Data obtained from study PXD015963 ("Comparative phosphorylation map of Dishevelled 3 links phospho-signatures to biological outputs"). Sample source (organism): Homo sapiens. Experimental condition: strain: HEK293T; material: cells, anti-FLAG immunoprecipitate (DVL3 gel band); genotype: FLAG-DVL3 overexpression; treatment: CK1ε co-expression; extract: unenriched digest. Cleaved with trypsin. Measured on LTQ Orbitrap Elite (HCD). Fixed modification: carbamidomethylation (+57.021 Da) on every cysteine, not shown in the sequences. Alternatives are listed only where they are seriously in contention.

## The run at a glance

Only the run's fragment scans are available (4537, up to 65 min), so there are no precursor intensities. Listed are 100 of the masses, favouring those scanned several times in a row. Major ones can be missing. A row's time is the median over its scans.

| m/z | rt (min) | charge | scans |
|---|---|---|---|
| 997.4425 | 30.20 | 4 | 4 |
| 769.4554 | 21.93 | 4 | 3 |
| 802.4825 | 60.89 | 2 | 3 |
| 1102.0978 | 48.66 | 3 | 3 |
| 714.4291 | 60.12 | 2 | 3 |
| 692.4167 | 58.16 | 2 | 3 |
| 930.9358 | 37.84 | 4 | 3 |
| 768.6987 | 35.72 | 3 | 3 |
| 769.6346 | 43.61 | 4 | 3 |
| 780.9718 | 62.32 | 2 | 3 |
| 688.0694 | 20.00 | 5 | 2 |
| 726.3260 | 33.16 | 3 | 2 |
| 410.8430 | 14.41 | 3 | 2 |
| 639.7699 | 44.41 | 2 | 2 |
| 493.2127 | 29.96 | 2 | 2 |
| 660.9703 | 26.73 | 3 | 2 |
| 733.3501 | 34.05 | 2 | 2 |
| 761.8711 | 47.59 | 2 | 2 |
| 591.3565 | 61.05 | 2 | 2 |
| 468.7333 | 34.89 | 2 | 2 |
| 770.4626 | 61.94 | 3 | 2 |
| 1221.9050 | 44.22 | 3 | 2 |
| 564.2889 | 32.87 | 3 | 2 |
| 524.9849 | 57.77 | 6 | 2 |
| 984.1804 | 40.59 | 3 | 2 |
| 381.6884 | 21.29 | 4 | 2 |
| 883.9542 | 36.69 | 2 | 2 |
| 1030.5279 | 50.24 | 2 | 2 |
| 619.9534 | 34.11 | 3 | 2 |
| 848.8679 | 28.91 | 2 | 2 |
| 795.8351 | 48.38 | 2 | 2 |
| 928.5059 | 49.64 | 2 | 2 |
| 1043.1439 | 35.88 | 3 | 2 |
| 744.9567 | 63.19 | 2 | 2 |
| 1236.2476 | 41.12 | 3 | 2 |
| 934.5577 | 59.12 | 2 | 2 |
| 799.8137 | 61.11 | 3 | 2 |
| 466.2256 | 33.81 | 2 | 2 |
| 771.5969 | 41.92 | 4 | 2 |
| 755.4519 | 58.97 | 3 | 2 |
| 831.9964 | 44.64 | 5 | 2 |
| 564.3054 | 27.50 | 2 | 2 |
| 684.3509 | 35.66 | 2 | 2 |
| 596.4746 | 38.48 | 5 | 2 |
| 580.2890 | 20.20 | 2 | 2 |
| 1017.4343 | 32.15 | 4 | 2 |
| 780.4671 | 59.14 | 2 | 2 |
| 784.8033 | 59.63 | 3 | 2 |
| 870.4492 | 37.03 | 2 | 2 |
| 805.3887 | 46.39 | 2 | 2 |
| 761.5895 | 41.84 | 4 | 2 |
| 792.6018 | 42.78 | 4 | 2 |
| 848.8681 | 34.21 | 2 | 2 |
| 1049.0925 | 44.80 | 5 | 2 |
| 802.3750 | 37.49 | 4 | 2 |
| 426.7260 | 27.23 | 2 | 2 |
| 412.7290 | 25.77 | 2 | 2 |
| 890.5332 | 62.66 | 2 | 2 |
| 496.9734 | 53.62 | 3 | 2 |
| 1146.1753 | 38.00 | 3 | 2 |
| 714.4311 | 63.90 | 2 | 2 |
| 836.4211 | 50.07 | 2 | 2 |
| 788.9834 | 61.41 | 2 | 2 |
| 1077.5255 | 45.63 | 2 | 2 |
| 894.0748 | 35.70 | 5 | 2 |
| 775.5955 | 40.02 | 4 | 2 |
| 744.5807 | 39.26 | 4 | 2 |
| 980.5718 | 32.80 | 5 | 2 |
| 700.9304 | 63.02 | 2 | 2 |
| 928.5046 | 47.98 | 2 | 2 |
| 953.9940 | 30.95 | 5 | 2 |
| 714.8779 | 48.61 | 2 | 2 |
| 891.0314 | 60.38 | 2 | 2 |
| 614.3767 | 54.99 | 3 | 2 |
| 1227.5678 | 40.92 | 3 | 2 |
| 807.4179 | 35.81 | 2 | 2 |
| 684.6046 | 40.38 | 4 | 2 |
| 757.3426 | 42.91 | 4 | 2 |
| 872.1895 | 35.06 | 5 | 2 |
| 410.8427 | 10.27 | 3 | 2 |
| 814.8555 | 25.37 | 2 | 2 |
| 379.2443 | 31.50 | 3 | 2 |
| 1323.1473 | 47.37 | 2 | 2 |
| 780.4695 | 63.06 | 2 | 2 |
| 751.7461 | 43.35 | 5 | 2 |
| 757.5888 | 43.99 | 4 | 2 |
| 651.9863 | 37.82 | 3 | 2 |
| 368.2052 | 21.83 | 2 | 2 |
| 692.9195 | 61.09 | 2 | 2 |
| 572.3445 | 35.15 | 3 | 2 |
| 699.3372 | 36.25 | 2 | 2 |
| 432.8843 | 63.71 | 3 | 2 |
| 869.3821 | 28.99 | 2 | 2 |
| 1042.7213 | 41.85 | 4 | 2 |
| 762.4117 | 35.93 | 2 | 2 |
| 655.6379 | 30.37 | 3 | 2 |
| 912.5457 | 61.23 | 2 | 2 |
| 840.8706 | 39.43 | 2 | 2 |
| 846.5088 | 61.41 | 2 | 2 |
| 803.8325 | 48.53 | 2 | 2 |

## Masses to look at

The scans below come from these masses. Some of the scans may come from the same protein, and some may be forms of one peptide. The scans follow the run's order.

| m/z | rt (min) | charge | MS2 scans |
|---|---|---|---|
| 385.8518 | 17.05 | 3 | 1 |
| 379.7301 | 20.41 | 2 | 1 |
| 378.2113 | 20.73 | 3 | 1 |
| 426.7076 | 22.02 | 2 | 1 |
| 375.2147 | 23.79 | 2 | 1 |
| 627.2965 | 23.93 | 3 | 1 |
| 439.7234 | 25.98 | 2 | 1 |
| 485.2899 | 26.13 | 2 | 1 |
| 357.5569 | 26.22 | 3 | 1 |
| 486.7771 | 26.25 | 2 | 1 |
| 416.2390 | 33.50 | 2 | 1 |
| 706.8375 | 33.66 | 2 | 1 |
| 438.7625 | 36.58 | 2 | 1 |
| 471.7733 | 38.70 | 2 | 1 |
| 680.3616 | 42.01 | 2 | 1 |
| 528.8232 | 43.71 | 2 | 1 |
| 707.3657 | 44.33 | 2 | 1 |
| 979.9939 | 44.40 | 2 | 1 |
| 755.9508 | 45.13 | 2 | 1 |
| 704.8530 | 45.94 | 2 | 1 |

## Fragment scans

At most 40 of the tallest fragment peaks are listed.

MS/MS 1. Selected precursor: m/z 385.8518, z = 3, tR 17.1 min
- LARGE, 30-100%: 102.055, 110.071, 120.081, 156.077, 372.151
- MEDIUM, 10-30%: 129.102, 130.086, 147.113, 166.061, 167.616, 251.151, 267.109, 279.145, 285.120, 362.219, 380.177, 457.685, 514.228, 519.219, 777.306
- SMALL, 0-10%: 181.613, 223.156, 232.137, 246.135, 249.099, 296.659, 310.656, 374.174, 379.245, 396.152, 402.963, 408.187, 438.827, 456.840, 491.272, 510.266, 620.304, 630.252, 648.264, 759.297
Assignment: KIHEEFSEH - 99%
From: Exosome complex exonuclease RRP44 (DIS3, Q9Y2L1)
Assignments: 156.077 [y(1)] | 285.120 [y(2)] | 372.151 [y(3)] | 519.219 [y(4)] | 648.264 [y(5)] | 777.306 [y(6)] | 457.685 [y(7)(2+)] | 514.228 [y(8)(2+)] | 379.245 [b(3)] | 267.109 [y(2)-H2O] | 630.252 [y(5)-H2O] | 759.297 [y(6)-H2O] | 362.219 [b(3)-NH3] | 181.613 [b(3)-NH3(2+)] | 246.135 [b(4)-NH3(2+)] | 620.304 [b(5)-NH3] | 310.656 [b(5)-NH3(2+)] | 380.177 [parent-NH3(3+)] | 223.156 [internal-IH-CO] | 251.151 [internal-IH] | 396.152 [internal-HEE] | 102.055 [imm(E)] | 110.071 [imm(H)] | 120.081 [imm(F)]

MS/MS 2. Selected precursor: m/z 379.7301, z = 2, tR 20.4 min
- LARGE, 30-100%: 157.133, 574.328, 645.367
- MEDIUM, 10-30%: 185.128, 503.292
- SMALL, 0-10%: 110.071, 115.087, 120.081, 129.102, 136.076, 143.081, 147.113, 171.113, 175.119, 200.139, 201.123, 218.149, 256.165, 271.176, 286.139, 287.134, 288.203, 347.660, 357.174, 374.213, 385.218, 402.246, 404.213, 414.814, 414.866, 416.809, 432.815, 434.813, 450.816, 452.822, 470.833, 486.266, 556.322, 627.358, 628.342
Assignment: IAATNIR - 99%
From: RNA cytidine acetyltransferase (NAT10, Q9H0A0)
Assignments: 175.119 [y(1)] | 288.203 [y(2)] | 402.246 [y(3)] | 503.292 [y(4)] | 574.328 [y(5)] | 645.367 [y(6)] | 185.128 [b(2)] | 256.165 [b(3)] | 271.176 [y(2)-NH3] | 385.218 [y(3)-NH3] | 486.266 [y(4)-NH3] | 556.322 [y(5)-H2O] | 627.358 [y(6)-H2O] | 628.342 [y(6)-NH3] | 157.133 [a(2)] | 115.087 [internal-AA-CO] | 143.081 [internal-AA] | 287.134 [internal-ATN]

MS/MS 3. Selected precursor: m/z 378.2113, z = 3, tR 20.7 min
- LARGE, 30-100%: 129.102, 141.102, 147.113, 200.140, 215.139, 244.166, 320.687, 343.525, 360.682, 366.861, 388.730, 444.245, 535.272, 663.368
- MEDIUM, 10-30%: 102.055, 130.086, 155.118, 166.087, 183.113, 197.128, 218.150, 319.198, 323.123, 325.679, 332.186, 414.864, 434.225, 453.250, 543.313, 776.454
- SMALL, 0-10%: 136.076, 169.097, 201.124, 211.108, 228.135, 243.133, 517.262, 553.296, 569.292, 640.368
Assignment: NLEIKTDTAK - 99%
From: Exosome complex exonuclease RRP44 (DIS3, Q9Y2L1)
Assignments: 147.113 [y(1)] | 218.150 [y(2)] | 319.198 [y(3)] | 434.225 [y(4)] | 535.272 [y(5)] | 663.368 [y(6)] | 332.186 [y(6)(2+)] | 776.454 [y(7)] | 388.730 [y(7)(2+)] | 453.250 [y(8)(2+)] | 228.135 [b(2)] | 129.102 [y(1)-H2O] | 130.086 [y(1)-NH3] | 201.124 [y(2)-NH3] | 517.262 [y(5)-H2O] | 444.245 [y(8)-H2O(2+)] | 211.108 [b(2)-NH3] | 200.140 [a(2)] | 215.139 [internal-LE-CO] | 243.133 [internal-LE] | 102.055 [imm(E)]

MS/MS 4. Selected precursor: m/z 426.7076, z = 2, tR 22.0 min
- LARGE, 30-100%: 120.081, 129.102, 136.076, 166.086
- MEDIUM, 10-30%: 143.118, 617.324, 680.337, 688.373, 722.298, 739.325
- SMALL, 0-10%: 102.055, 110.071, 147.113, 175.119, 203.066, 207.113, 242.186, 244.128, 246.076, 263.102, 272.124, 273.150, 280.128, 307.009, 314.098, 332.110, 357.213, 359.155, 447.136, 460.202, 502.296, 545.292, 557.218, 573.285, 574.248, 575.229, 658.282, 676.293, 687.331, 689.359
Assignment: IKDSENF - 98%
From: Pre-mRNA-splicing factor CWC22 homolog (CWC22, Q9HCG8)
Assignments: 166.086 [y(1)] | 280.128 [y(2)] | 739.325 [y(6)] | 242.186 [b(2)] | 357.213 [b(3)] | 573.285 [b(5)] | 687.331 [b(6)] | 263.102 [y(2)-NH3] | 722.298 [y(6)-NH3] | 545.292 [a(5)] | 203.066 [internal-DS] | 244.128 [internal-KD] | 314.098 [internal-DSE-H2O] | 332.110 [internal-DSE] | 460.202 [internal-KDSE] | 102.055 [imm(E)] | 120.081 [imm(F)]

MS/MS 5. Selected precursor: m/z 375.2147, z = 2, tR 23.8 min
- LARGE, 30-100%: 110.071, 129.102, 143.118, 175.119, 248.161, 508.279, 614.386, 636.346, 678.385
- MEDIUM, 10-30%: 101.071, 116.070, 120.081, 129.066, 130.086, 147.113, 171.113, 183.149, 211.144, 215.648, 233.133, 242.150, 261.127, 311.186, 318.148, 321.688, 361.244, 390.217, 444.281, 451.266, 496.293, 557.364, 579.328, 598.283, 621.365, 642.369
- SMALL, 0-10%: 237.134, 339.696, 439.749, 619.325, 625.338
Assignment: AGIM(+15.99)LTK - 99%
From: Trifunctional purine biosynthetic protein adenosine-3 (GART, P22102)
Assignments: 147.113 [y(1)] | 248.161 [y(2)] | 361.244 [y(3)] | 508.279 [y(4)] | 621.365 [y(5)] | 311.186 [y(5)(2+)] | 678.385 [y(6)] | 339.696 [y(6)(2+)] | 129.066 [b(2)] | 242.150 [b(3)] | 129.102 [y(1)-H2O] | 130.086 [y(1)-NH3] | 444.281 [y(4)-CH4SO] | 557.364 [y(5)-CH4SO] | 614.386 [y(6)-CH4SO] | 101.071 [a(2)] | 318.148 [internal-GIM(+15.99)]

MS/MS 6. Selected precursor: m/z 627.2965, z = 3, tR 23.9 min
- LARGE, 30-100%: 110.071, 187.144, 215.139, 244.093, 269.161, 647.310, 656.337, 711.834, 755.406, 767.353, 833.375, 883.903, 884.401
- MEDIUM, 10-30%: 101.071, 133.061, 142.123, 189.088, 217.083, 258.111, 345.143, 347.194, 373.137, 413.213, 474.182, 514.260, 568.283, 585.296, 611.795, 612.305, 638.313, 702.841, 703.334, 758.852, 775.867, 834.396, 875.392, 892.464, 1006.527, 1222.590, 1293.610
Assignment: ITDQEASENHVAATGSHL - 99%
From: Ribonucleases P/MRP protein subunit POP1 (POP1, Q99575)
Assignments: 269.161 [y(2)] | 413.213 [y(4)] | 514.260 [y(5)] | 585.296 [y(6)] | 656.337 [y(7)] | 755.406 [y(8)] | 892.464 [y(9)] | 568.283 [y(11)(2+)] | 1222.590 [y(12)] | 611.795 [y(12)(2+)] | 1293.610 [y(13)] | 647.310 [y(13)(2+)] | 711.834 [y(14)(2+)] | 775.867 [y(15)(2+)] | 833.375 [y(16)(2+)] | 883.903 [y(17)(2+)] | 215.139 [b(2)] | 638.313 [y(13)-H2O(2+)] | 767.353 [y(15)-NH3(2+)] | 875.392 [y(17)-NH3(2+)] | 187.144 [a(2)] | 189.088 [internal-TD-CO] | 217.083 [internal-TD] | 244.093 [internal-DQ] | 258.111 [internal-QE] | 345.143 [internal-TDQ] | 373.137 [internal-DQE] | 474.182 [internal-TDQE] | 101.071 [imm(Q)] | 110.071 [imm(H)] | 884.401 [y(17)(2+) 13C]

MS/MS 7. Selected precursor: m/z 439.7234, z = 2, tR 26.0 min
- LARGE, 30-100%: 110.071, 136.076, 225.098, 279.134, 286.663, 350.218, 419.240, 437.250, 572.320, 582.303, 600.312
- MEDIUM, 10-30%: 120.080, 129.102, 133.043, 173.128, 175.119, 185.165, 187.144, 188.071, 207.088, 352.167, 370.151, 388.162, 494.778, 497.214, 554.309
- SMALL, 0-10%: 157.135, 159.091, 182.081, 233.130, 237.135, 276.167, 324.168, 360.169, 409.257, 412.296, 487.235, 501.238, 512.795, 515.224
Assignment: LVHSYPY - 85%
From: Isoleucine--tRNA ligase, mitochondrial (IARS2, Q9NSE4)
Assignments: 182.081 [y(1)] | 279.134 [y(2)] | 350.218 [b(3)] | 437.250 [b(4)] | 600.312 [b(5)] | 419.240 [b(4)-H2O] | 582.303 [b(5)-H2O] | 185.165 [a(2)] | 409.257 [a(4)] | 572.320 [a(5)] | 207.088 [internal-HS-H2O] | 225.098 [internal-HS] | 237.135 [internal-VH] | 324.168 [internal-VHS] | 370.151 [internal-HSY-H2O] | 388.162 [internal-HSY] | 110.071 [imm(H)] | 136.076 [imm(Y)]

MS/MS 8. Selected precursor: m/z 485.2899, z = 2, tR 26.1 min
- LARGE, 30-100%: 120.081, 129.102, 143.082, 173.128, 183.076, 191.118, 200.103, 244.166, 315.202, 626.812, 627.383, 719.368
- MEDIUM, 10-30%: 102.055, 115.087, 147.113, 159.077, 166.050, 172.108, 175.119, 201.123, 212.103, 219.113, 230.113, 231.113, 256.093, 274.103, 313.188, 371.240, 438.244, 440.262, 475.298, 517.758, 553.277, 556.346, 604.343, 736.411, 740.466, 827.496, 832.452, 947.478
Assignment: AASIAAAVAPK - 99%
From: Protein MCM10 homolog (MCM10, Q7L590)
Assignments: 147.113 [y(1)] | 244.166 [y(2)] | 315.202 [y(3)] | 556.346 [y(6)] | 627.383 [y(7)] | 740.466 [y(8)] | 827.496 [y(9)] | 143.082 [b(2)] | 230.113 [b(3)] | 129.102 [y(1)-H2O] | 212.103 [b(3)-H2O] | 115.087 [a(2)] | 313.188 [internal-AAAV]

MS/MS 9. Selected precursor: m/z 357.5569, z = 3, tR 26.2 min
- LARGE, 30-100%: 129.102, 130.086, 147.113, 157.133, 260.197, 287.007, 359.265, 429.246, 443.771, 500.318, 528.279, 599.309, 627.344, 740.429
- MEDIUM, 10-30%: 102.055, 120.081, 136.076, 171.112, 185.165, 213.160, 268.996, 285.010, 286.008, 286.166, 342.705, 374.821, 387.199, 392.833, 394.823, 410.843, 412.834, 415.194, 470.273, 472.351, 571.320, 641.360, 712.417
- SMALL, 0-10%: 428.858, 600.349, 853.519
Assignment: AIREEIVLK - 99%
From: AP-2 complex subunit alpha-1 (AP2A1, O95782)
Assignments: 147.113 [y(1)] | 260.197 [y(2)] | 359.265 [y(3)] | 472.351 [y(4)] | 443.771 [y(7)(2+)] | 500.318 [y(8)(2+)] | 470.273 [b(4)] | 599.309 [b(5)] | 129.102 [y(1)-H2O] | 130.086 [y(1)-NH3] | 157.133 [a(2)] | 571.320 [a(5)] | 185.165 [internal-IV-CO] | 213.160 [internal-IV] | 415.194 [internal-REE] | 528.279 [internal-IREE] | 102.055 [imm(E)]

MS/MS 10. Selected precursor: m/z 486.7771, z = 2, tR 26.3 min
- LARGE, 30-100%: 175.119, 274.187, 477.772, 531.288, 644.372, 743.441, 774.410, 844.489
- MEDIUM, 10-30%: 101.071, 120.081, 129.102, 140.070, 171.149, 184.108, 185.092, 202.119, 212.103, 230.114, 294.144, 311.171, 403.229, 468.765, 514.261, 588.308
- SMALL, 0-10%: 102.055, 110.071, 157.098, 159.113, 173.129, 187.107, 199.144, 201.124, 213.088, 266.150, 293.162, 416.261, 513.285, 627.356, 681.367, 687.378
Assignment: QTVLQEVR - 99%
From: Exosome complex exonuclease RRP44 (DIS3, Q9Y2L1)
Assignments: 175.119 [y(1)] | 274.187 [y(2)] | 403.229 [y(3)] | 531.288 [y(4)] | 266.150 [y(4)(2+)] | 644.372 [y(5)] | 743.441 [y(6)] | 844.489 [y(7)] | 230.114 [b(2)] | 514.261 [y(4)-NH3] | 212.103 [b(2)-H2O] | 213.088 [b(2)-NH3] | 311.171 [b(3)-H2O] | 101.071 [a(1)] | 202.119 [a(2)] | 477.772 [parent-H2O(2+)] | 173.129 [internal-TV-CO] | 201.124 [internal-TV] | 102.055 [imm(E)]

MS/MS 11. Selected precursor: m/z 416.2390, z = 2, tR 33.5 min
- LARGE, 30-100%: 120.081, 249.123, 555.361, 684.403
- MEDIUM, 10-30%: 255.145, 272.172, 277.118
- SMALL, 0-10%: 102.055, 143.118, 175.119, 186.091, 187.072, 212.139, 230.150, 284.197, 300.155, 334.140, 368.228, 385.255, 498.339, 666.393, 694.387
Assignment: FEGLLPR - 99%
From: Pre-mRNA-splicing factor CWC22 homolog (CWC22, Q9HCG8)
Assignments: 175.119 [y(1)] | 272.172 [y(2)] | 385.255 [y(3)] | 498.339 [y(4)] | 555.361 [y(5)] | 684.403 [y(6)] | 277.118 [b(2)] | 334.140 [b(3)] | 255.145 [y(2)-NH3] | 368.228 [y(3)-NH3] | 666.393 [y(6)-H2O] | 249.123 [a(2)] | 187.072 [internal-EG] | 284.197 [internal-GLL] | 300.155 [internal-EGL] | 102.055 [imm(E)] | 120.081 [imm(F)]

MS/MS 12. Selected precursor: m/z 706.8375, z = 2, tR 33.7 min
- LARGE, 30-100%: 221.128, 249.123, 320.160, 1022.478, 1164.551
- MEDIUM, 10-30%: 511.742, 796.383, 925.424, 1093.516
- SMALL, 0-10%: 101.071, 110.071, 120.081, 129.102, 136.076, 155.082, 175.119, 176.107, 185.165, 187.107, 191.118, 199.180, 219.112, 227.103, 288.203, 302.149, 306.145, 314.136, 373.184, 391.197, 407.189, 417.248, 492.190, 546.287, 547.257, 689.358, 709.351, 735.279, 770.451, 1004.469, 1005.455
Assignment: TFAAPESYEELR - 99%
From: Nucleolar protein 14 (NOP14, P78316)
Assignments: 175.119 [y(1)] | 288.203 [y(2)] | 417.248 [y(3)] | 546.287 [y(4)] | 709.351 [y(5)] | 796.383 [y(6)] | 925.424 [y(7)] | 1022.478 [y(8)] | 511.742 [y(8)(2+)] | 1093.516 [y(9)] | 547.257 [y(9)(2+)] | 1164.551 [y(10)] | 249.123 [b(2)] | 320.160 [b(3)] | 391.197 [b(4)] | 1004.469 [y(8)-H2O] | 1005.455 [y(8)-NH3] | 302.149 [b(3)-H2O] | 373.184 [b(4)-H2O] | 221.128 [a(2)] | 191.118 [internal-FA-CO] | 219.112 [internal-FA] | 227.103 [internal-PE] | 314.136 [internal-PES] | 735.279 [internal-PESYEE] | 120.081 [imm(F)] | 136.076 [imm(Y)]

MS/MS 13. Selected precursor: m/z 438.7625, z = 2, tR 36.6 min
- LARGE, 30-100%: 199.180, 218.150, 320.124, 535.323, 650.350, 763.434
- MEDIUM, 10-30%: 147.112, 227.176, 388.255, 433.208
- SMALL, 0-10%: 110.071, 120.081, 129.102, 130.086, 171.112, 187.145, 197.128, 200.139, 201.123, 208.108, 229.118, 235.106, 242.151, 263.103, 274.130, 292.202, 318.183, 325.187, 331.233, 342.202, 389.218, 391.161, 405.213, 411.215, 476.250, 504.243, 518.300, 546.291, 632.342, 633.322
Assignment: IIDFGLAK - 50% / LIDFGLAK - 50%
I/L variants: identical fragment masses.
From: Casein kinase I isoform epsilon (CSNK1E, P49674) (or a close relative)
Assignments for the first candidate: 147.112 [y(1)] | 218.150 [y(2)] | 331.233 [y(3)] | 388.255 [y(4)] | 535.323 [y(5)] | 650.350 [y(6)] | 763.434 [y(7)] | 227.176 [b(2)] | 342.202 [b(3)] | 546.291 [b(5)] | 129.102 [y(1)-H2O] | 130.086 [y(1)-NH3] | 200.139 [y(2)-H2O] | 201.123 [y(2)-NH3] | 518.300 [y(5)-NH3] | 632.342 [y(6)-H2O] | 633.322 [y(6)-NH3] | 199.180 [a(2)] | 171.112 [internal-GL] | 229.118 [internal-ID] | 235.106 [internal-DF-CO] | 242.151 [internal-GLA] | 263.103 [internal-DF] | 318.183 [internal-FGL] | 320.124 [internal-DFG] | 389.218 [internal-FGLA] | 433.208 [internal-IDFG] | 120.081 [imm(F)]

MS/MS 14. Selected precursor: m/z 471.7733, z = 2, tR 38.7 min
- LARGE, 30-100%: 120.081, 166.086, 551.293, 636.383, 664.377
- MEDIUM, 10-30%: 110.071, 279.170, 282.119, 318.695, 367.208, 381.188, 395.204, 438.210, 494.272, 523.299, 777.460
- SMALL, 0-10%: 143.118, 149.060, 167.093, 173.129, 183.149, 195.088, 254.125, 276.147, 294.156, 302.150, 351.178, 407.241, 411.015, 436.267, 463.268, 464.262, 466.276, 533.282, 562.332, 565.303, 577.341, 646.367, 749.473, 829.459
Assignment: ISGHVGIIF - 99%
From: tRNA (34-2'-O)-methyltransferase regulator WDR6 (WDR6, Q9NNW5)
Assignments: 166.086 [y(1)] | 279.170 [y(2)] | 829.459 [y(8)] | 395.204 [b(4)] | 494.272 [b(5)] | 551.293 [b(6)] | 276.147 [b(6)(2+)] | 664.377 [b(7)] | 777.460 [b(8)] | 533.282 [b(6)-H2O] | 646.367 [b(7)-H2O] | 173.129 [a(2)] | 367.208 [a(4)] | 466.276 [a(5)] | 523.299 [a(6)] | 636.383 [a(7)] | 167.093 [internal-GH-CO] | 195.088 [internal-GH] | 282.119 [internal-SGH] | 294.156 [internal-GHV] | 351.178 [internal-GHVG] | 381.188 [internal-SGHV] | 407.241 [internal-HVGI] | 110.071 [imm(H)] | 120.081 [imm(F)]

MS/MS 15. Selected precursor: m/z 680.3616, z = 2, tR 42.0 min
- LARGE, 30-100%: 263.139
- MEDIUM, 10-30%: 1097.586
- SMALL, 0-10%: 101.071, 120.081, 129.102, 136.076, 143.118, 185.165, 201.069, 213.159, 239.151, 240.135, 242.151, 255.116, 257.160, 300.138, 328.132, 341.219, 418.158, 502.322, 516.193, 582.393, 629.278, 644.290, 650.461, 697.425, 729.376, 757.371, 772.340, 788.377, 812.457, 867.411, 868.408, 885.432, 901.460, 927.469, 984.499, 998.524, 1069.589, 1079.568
Assignment: VLQKLDDDGLPF - 99%
From: DNA-directed RNA polymerase I subunit RPA2 (POLR1B, Q9H9Y6)
Assignments: 263.139 [y(2)] | 213.159 [b(2)] | 341.219 [b(3)] | 582.393 [b(5)] | 697.425 [b(6)] | 812.457 [b(7)] | 927.469 [b(8)] | 984.499 [b(9)] | 1097.586 [b(10)] | 1079.568 [b(10)-H2O] | 185.165 [a(2)] | 1069.589 [a(10)] | 242.151 [internal-LQ] | 257.160 [internal-QK] | 101.071 [imm(Q)] | 120.081 [imm(F)]

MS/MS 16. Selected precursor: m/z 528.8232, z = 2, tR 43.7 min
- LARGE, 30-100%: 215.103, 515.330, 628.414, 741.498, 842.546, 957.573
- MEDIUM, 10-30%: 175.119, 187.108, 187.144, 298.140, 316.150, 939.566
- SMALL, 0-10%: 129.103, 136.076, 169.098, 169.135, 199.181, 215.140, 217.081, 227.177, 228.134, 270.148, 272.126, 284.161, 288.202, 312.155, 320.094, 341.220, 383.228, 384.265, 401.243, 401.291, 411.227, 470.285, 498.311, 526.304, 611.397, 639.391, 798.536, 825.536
Assignment: VDTILNLIR - 99%
From: AP-2 complex subunit alpha-2 (AP2A2, O94973) (or a close relative)
Assignments: 175.119 [y(1)] | 288.202 [y(2)] | 401.291 [y(3)] | 515.330 [y(4)] | 628.414 [y(5)] | 741.498 [y(6)] | 842.546 [y(7)] | 957.573 [y(8)] | 215.103 [b(2)] | 316.150 [b(3)] | 384.265 [y(3)-NH3] | 939.566 [y(8)-H2O] | 470.285 [y(8)-H2O(2+)] | 298.140 [b(3)-H2O] | 411.227 [b(4)-H2O] | 187.108 [a(2)] | 187.144 [internal-TI-CO] | 199.181 [internal-IL-CO] | 215.140 [internal-TI] | 217.081 [internal-DT] | 227.177 [internal-IL] | 228.134 [internal-LN] | 341.220 [internal-ILN]

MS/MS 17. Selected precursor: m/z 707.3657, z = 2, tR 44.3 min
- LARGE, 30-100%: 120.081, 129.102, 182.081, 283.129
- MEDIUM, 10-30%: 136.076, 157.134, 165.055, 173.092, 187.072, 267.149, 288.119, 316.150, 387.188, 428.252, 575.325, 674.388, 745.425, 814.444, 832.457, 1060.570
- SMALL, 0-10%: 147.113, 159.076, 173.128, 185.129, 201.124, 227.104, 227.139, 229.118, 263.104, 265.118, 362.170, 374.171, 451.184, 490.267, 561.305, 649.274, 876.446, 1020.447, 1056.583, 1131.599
Assignment: ALKDFVASIDATY - 99%
From: DNA replication licensing factor MCM3 (MCM3, P25205)
Assignments: 182.081 [y(1)] | 283.129 [y(2)] | 185.129 [b(2)] | 428.252 [b(4)] | 575.325 [b(5)] | 674.388 [b(6)] | 745.425 [b(7)] | 832.457 [b(8)] | 1060.570 [b(10)] | 1131.599 [b(11)] | 265.118 [y(2)-H2O] | 451.184 [y(4)-H2O] | 814.444 [b(8)-H2O] | 157.134 [a(2)] | 159.076 [internal-AS] | 173.092 [internal-AT] | 173.128 [internal-SI-CO] | 187.072 [internal-DA] | 201.124 [internal-SI] | 229.118 [internal-ID] | 263.104 [internal-DF] | 288.119 [internal-DAT] | 316.150 [internal-SID] | 362.170 [internal-DFV] | 387.188 [internal-ASID] | 490.267 [internal-KDFV] | 120.081 [imm(F)] | 136.076 [imm(Y)]

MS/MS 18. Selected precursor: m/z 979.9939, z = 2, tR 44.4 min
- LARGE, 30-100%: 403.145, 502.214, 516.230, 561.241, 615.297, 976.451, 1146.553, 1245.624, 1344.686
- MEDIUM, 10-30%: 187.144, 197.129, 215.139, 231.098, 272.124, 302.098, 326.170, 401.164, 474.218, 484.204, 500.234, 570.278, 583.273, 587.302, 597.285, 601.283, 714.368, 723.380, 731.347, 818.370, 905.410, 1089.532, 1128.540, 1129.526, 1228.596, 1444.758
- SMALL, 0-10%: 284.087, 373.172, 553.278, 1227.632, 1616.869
Assignment: ITEGDVVVGIASSGLHSNGF - 99%
From: Trifunctional purine biosynthetic protein adenosine-3 (GART, P22102)
Assignments: 561.241 [y(5)] | 731.347 [y(7)] | 905.410 [y(9)] | 976.451 [y(10)] | 1089.532 [y(11)] | 1146.553 [y(12)] | 1245.624 [y(13)] | 1344.686 [y(14)] | 215.139 [b(2)] | 516.230 [b(5)] | 615.297 [b(6)] | 714.368 [b(7)] | 1128.540 [y(12)-H2O] | 1129.526 [y(12)-NH3] | 1228.596 [y(13)-NH3] | 197.129 [b(2)-H2O] | 326.170 [b(3)-H2O] | 597.285 [b(6)-H2O] | 187.144 [a(2)] | 587.302 [a(6)] | 231.098 [internal-TE] | 272.124 [internal-GDV] | 284.087 [internal-EGD-H2O] | 302.098 [internal-EGD] | 401.164 [internal-EGDV] | 403.145 [internal-TEGD]

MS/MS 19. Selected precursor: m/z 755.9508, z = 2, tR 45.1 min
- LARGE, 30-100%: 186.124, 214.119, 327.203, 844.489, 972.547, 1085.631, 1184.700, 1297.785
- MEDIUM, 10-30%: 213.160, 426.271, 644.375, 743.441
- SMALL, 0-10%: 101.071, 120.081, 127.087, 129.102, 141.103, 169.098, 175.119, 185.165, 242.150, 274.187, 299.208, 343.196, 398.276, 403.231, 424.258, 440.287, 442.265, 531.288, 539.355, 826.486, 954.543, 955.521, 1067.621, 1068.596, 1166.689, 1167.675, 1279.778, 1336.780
Against scan 10, the neutral mass is about 538.35 Da heavier. Shared peaks include scan 10's y(1), y(2), y(3), y(4), y(5), y(6) and y(7).
Assignment: NVIVLQTVLQEVR - 99%
From: Exosome complex exonuclease RRP44 (DIS3, Q9Y2L1)
Assignments: 175.119 [y(1)] | 274.187 [y(2)] | 403.231 [y(3)] | 531.288 [y(4)] | 644.375 [y(5)] | 743.441 [y(6)] | 844.489 [y(7)] | 972.547 [y(8)] | 1085.631 [y(9)] | 1184.700 [y(10)] | 1297.785 [y(11)] | 214.119 [b(2)] | 327.203 [b(3)] | 426.271 [b(4)] | 539.355 [b(5)] | 1336.780 [b(12)] | 826.486 [y(7)-H2O] | 954.543 [y(8)-H2O] | 955.521 [y(8)-NH3] | 1067.621 [y(9)-H2O] | 1068.596 [y(9)-NH3] | 1166.689 [y(10)-H2O] | 1167.675 [y(10)-NH3] | 1279.778 [y(11)-H2O] | 186.124 [a(2)] | 299.208 [a(3)] | 398.276 [a(4)] | 185.165 [internal-VI-CO] | 213.160 [internal-VI] | 242.150 [internal-LQ] | 343.196 [internal-LQT] | 442.265 [internal-VLQT] | 101.071 [imm(Q)]

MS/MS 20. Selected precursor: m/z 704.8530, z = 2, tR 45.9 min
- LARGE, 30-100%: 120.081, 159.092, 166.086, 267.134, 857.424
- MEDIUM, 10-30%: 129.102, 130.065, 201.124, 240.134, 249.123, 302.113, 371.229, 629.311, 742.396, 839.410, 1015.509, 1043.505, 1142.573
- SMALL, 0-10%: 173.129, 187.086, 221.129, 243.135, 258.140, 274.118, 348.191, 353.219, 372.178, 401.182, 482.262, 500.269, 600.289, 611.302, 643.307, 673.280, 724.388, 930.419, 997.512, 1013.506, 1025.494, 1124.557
Assignment: EKLEEIDWVTF - 99%
From: Protein MCM10 homolog (MCM10, Q7L590)
Assignments: 166.086 [y(1)] | 267.134 [y(2)] | 371.229 [b(3)] | 500.269 [b(4)] | 629.311 [b(5)] | 742.396 [b(6)] | 857.424 [b(7)] | 1043.505 [b(8)] | 1142.573 [b(9)] | 249.123 [y(2)-H2O] | 348.191 [y(3)-H2O] | 240.134 [b(2)-H2O] | 353.219 [b(3)-H2O] | 482.262 [b(4)-H2O] | 611.302 [b(5)-H2O] | 724.388 [b(6)-H2O] | 839.410 [b(7)-H2O] | 1025.494 [b(8)-H2O] | 1124.557 [b(9)-H2O] | 1015.509 [a(8)] | 173.129 [internal-VT-CO] | 201.124 [internal-VT] | 243.135 [internal-LE] | 274.118 [internal-DW-CO] | 302.113 [internal-DW] | 372.178 [internal-LEE] | 401.182 [internal-DWV] | 120.081 [imm(F)] | 159.092 [imm(W)]

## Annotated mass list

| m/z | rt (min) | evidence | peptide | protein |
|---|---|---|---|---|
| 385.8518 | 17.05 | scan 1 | KIHEEFSEH | DIS3 |
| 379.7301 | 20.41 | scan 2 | IAATNIR | NAT10 |
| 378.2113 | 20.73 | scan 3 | NLEIKTDTAK | DIS3 |
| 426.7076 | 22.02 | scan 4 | IKDSENF | CWC22 |
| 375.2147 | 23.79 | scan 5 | AGIM(+15.99)LTK | GART |
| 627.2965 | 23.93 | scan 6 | ITDQEASENHVAATGSHL | POP1 |
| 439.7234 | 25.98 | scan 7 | LVHSYPY | IARS2 |
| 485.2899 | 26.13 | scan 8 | AASIAAAVAPK | MCM10 |
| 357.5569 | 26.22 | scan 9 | AIREEIVLK | AP2A1 |
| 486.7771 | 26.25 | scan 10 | QTVLQEVR | DIS3 |
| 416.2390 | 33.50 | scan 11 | FEGLLPR | CWC22 |
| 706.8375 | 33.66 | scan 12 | TFAAPESYEELR | NOP14 |
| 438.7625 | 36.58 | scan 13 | IIDFGLAK (I or L uncertain) | CSNK1E (or a close relative) |
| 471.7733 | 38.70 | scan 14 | ISGHVGIIF | WDR6 |
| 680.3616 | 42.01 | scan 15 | VLQKLDDDGLPF | POLR1B |
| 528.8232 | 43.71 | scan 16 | VDTILNLIR | AP2A2 (or a close relative) |
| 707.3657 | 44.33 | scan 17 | ALKDFVASIDATY | MCM3 |
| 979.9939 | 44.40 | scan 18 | ITEGDVVVGIASSGLHSNGF | GART |
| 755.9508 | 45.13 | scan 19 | NVIVLQTVLQEVR | DIS3 |
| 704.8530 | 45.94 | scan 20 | EKLEEIDWVTF | MCM10 |

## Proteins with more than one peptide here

- Scans 1, 3, 10 and 19: 4 peptides of Exosome complex exonuclease RRP44 (DIS3, Q9Y2L1). These scans cover residues 87-99, 677-685 and 710-719 of its 958 residues.
- Scans 4 and 11: 2 peptides of Pre-mRNA-splicing factor CWC22 homolog (CWC22, Q9HCG8). These scans cover residues 612-618 and 840-846 of its 908 residues.
- Scans 5 and 18: 2 peptides of Trifunctional purine biosynthetic protein adenosine-3 (GART, P22102). These scans cover residues 275-281 and 605-624 of its 1010 residues.
- Scans 8 and 20: 2 peptides of Protein MCM10 homolog (MCM10, Q7L590). These scans cover residues 287-297 and 470-480 of its 875 residues.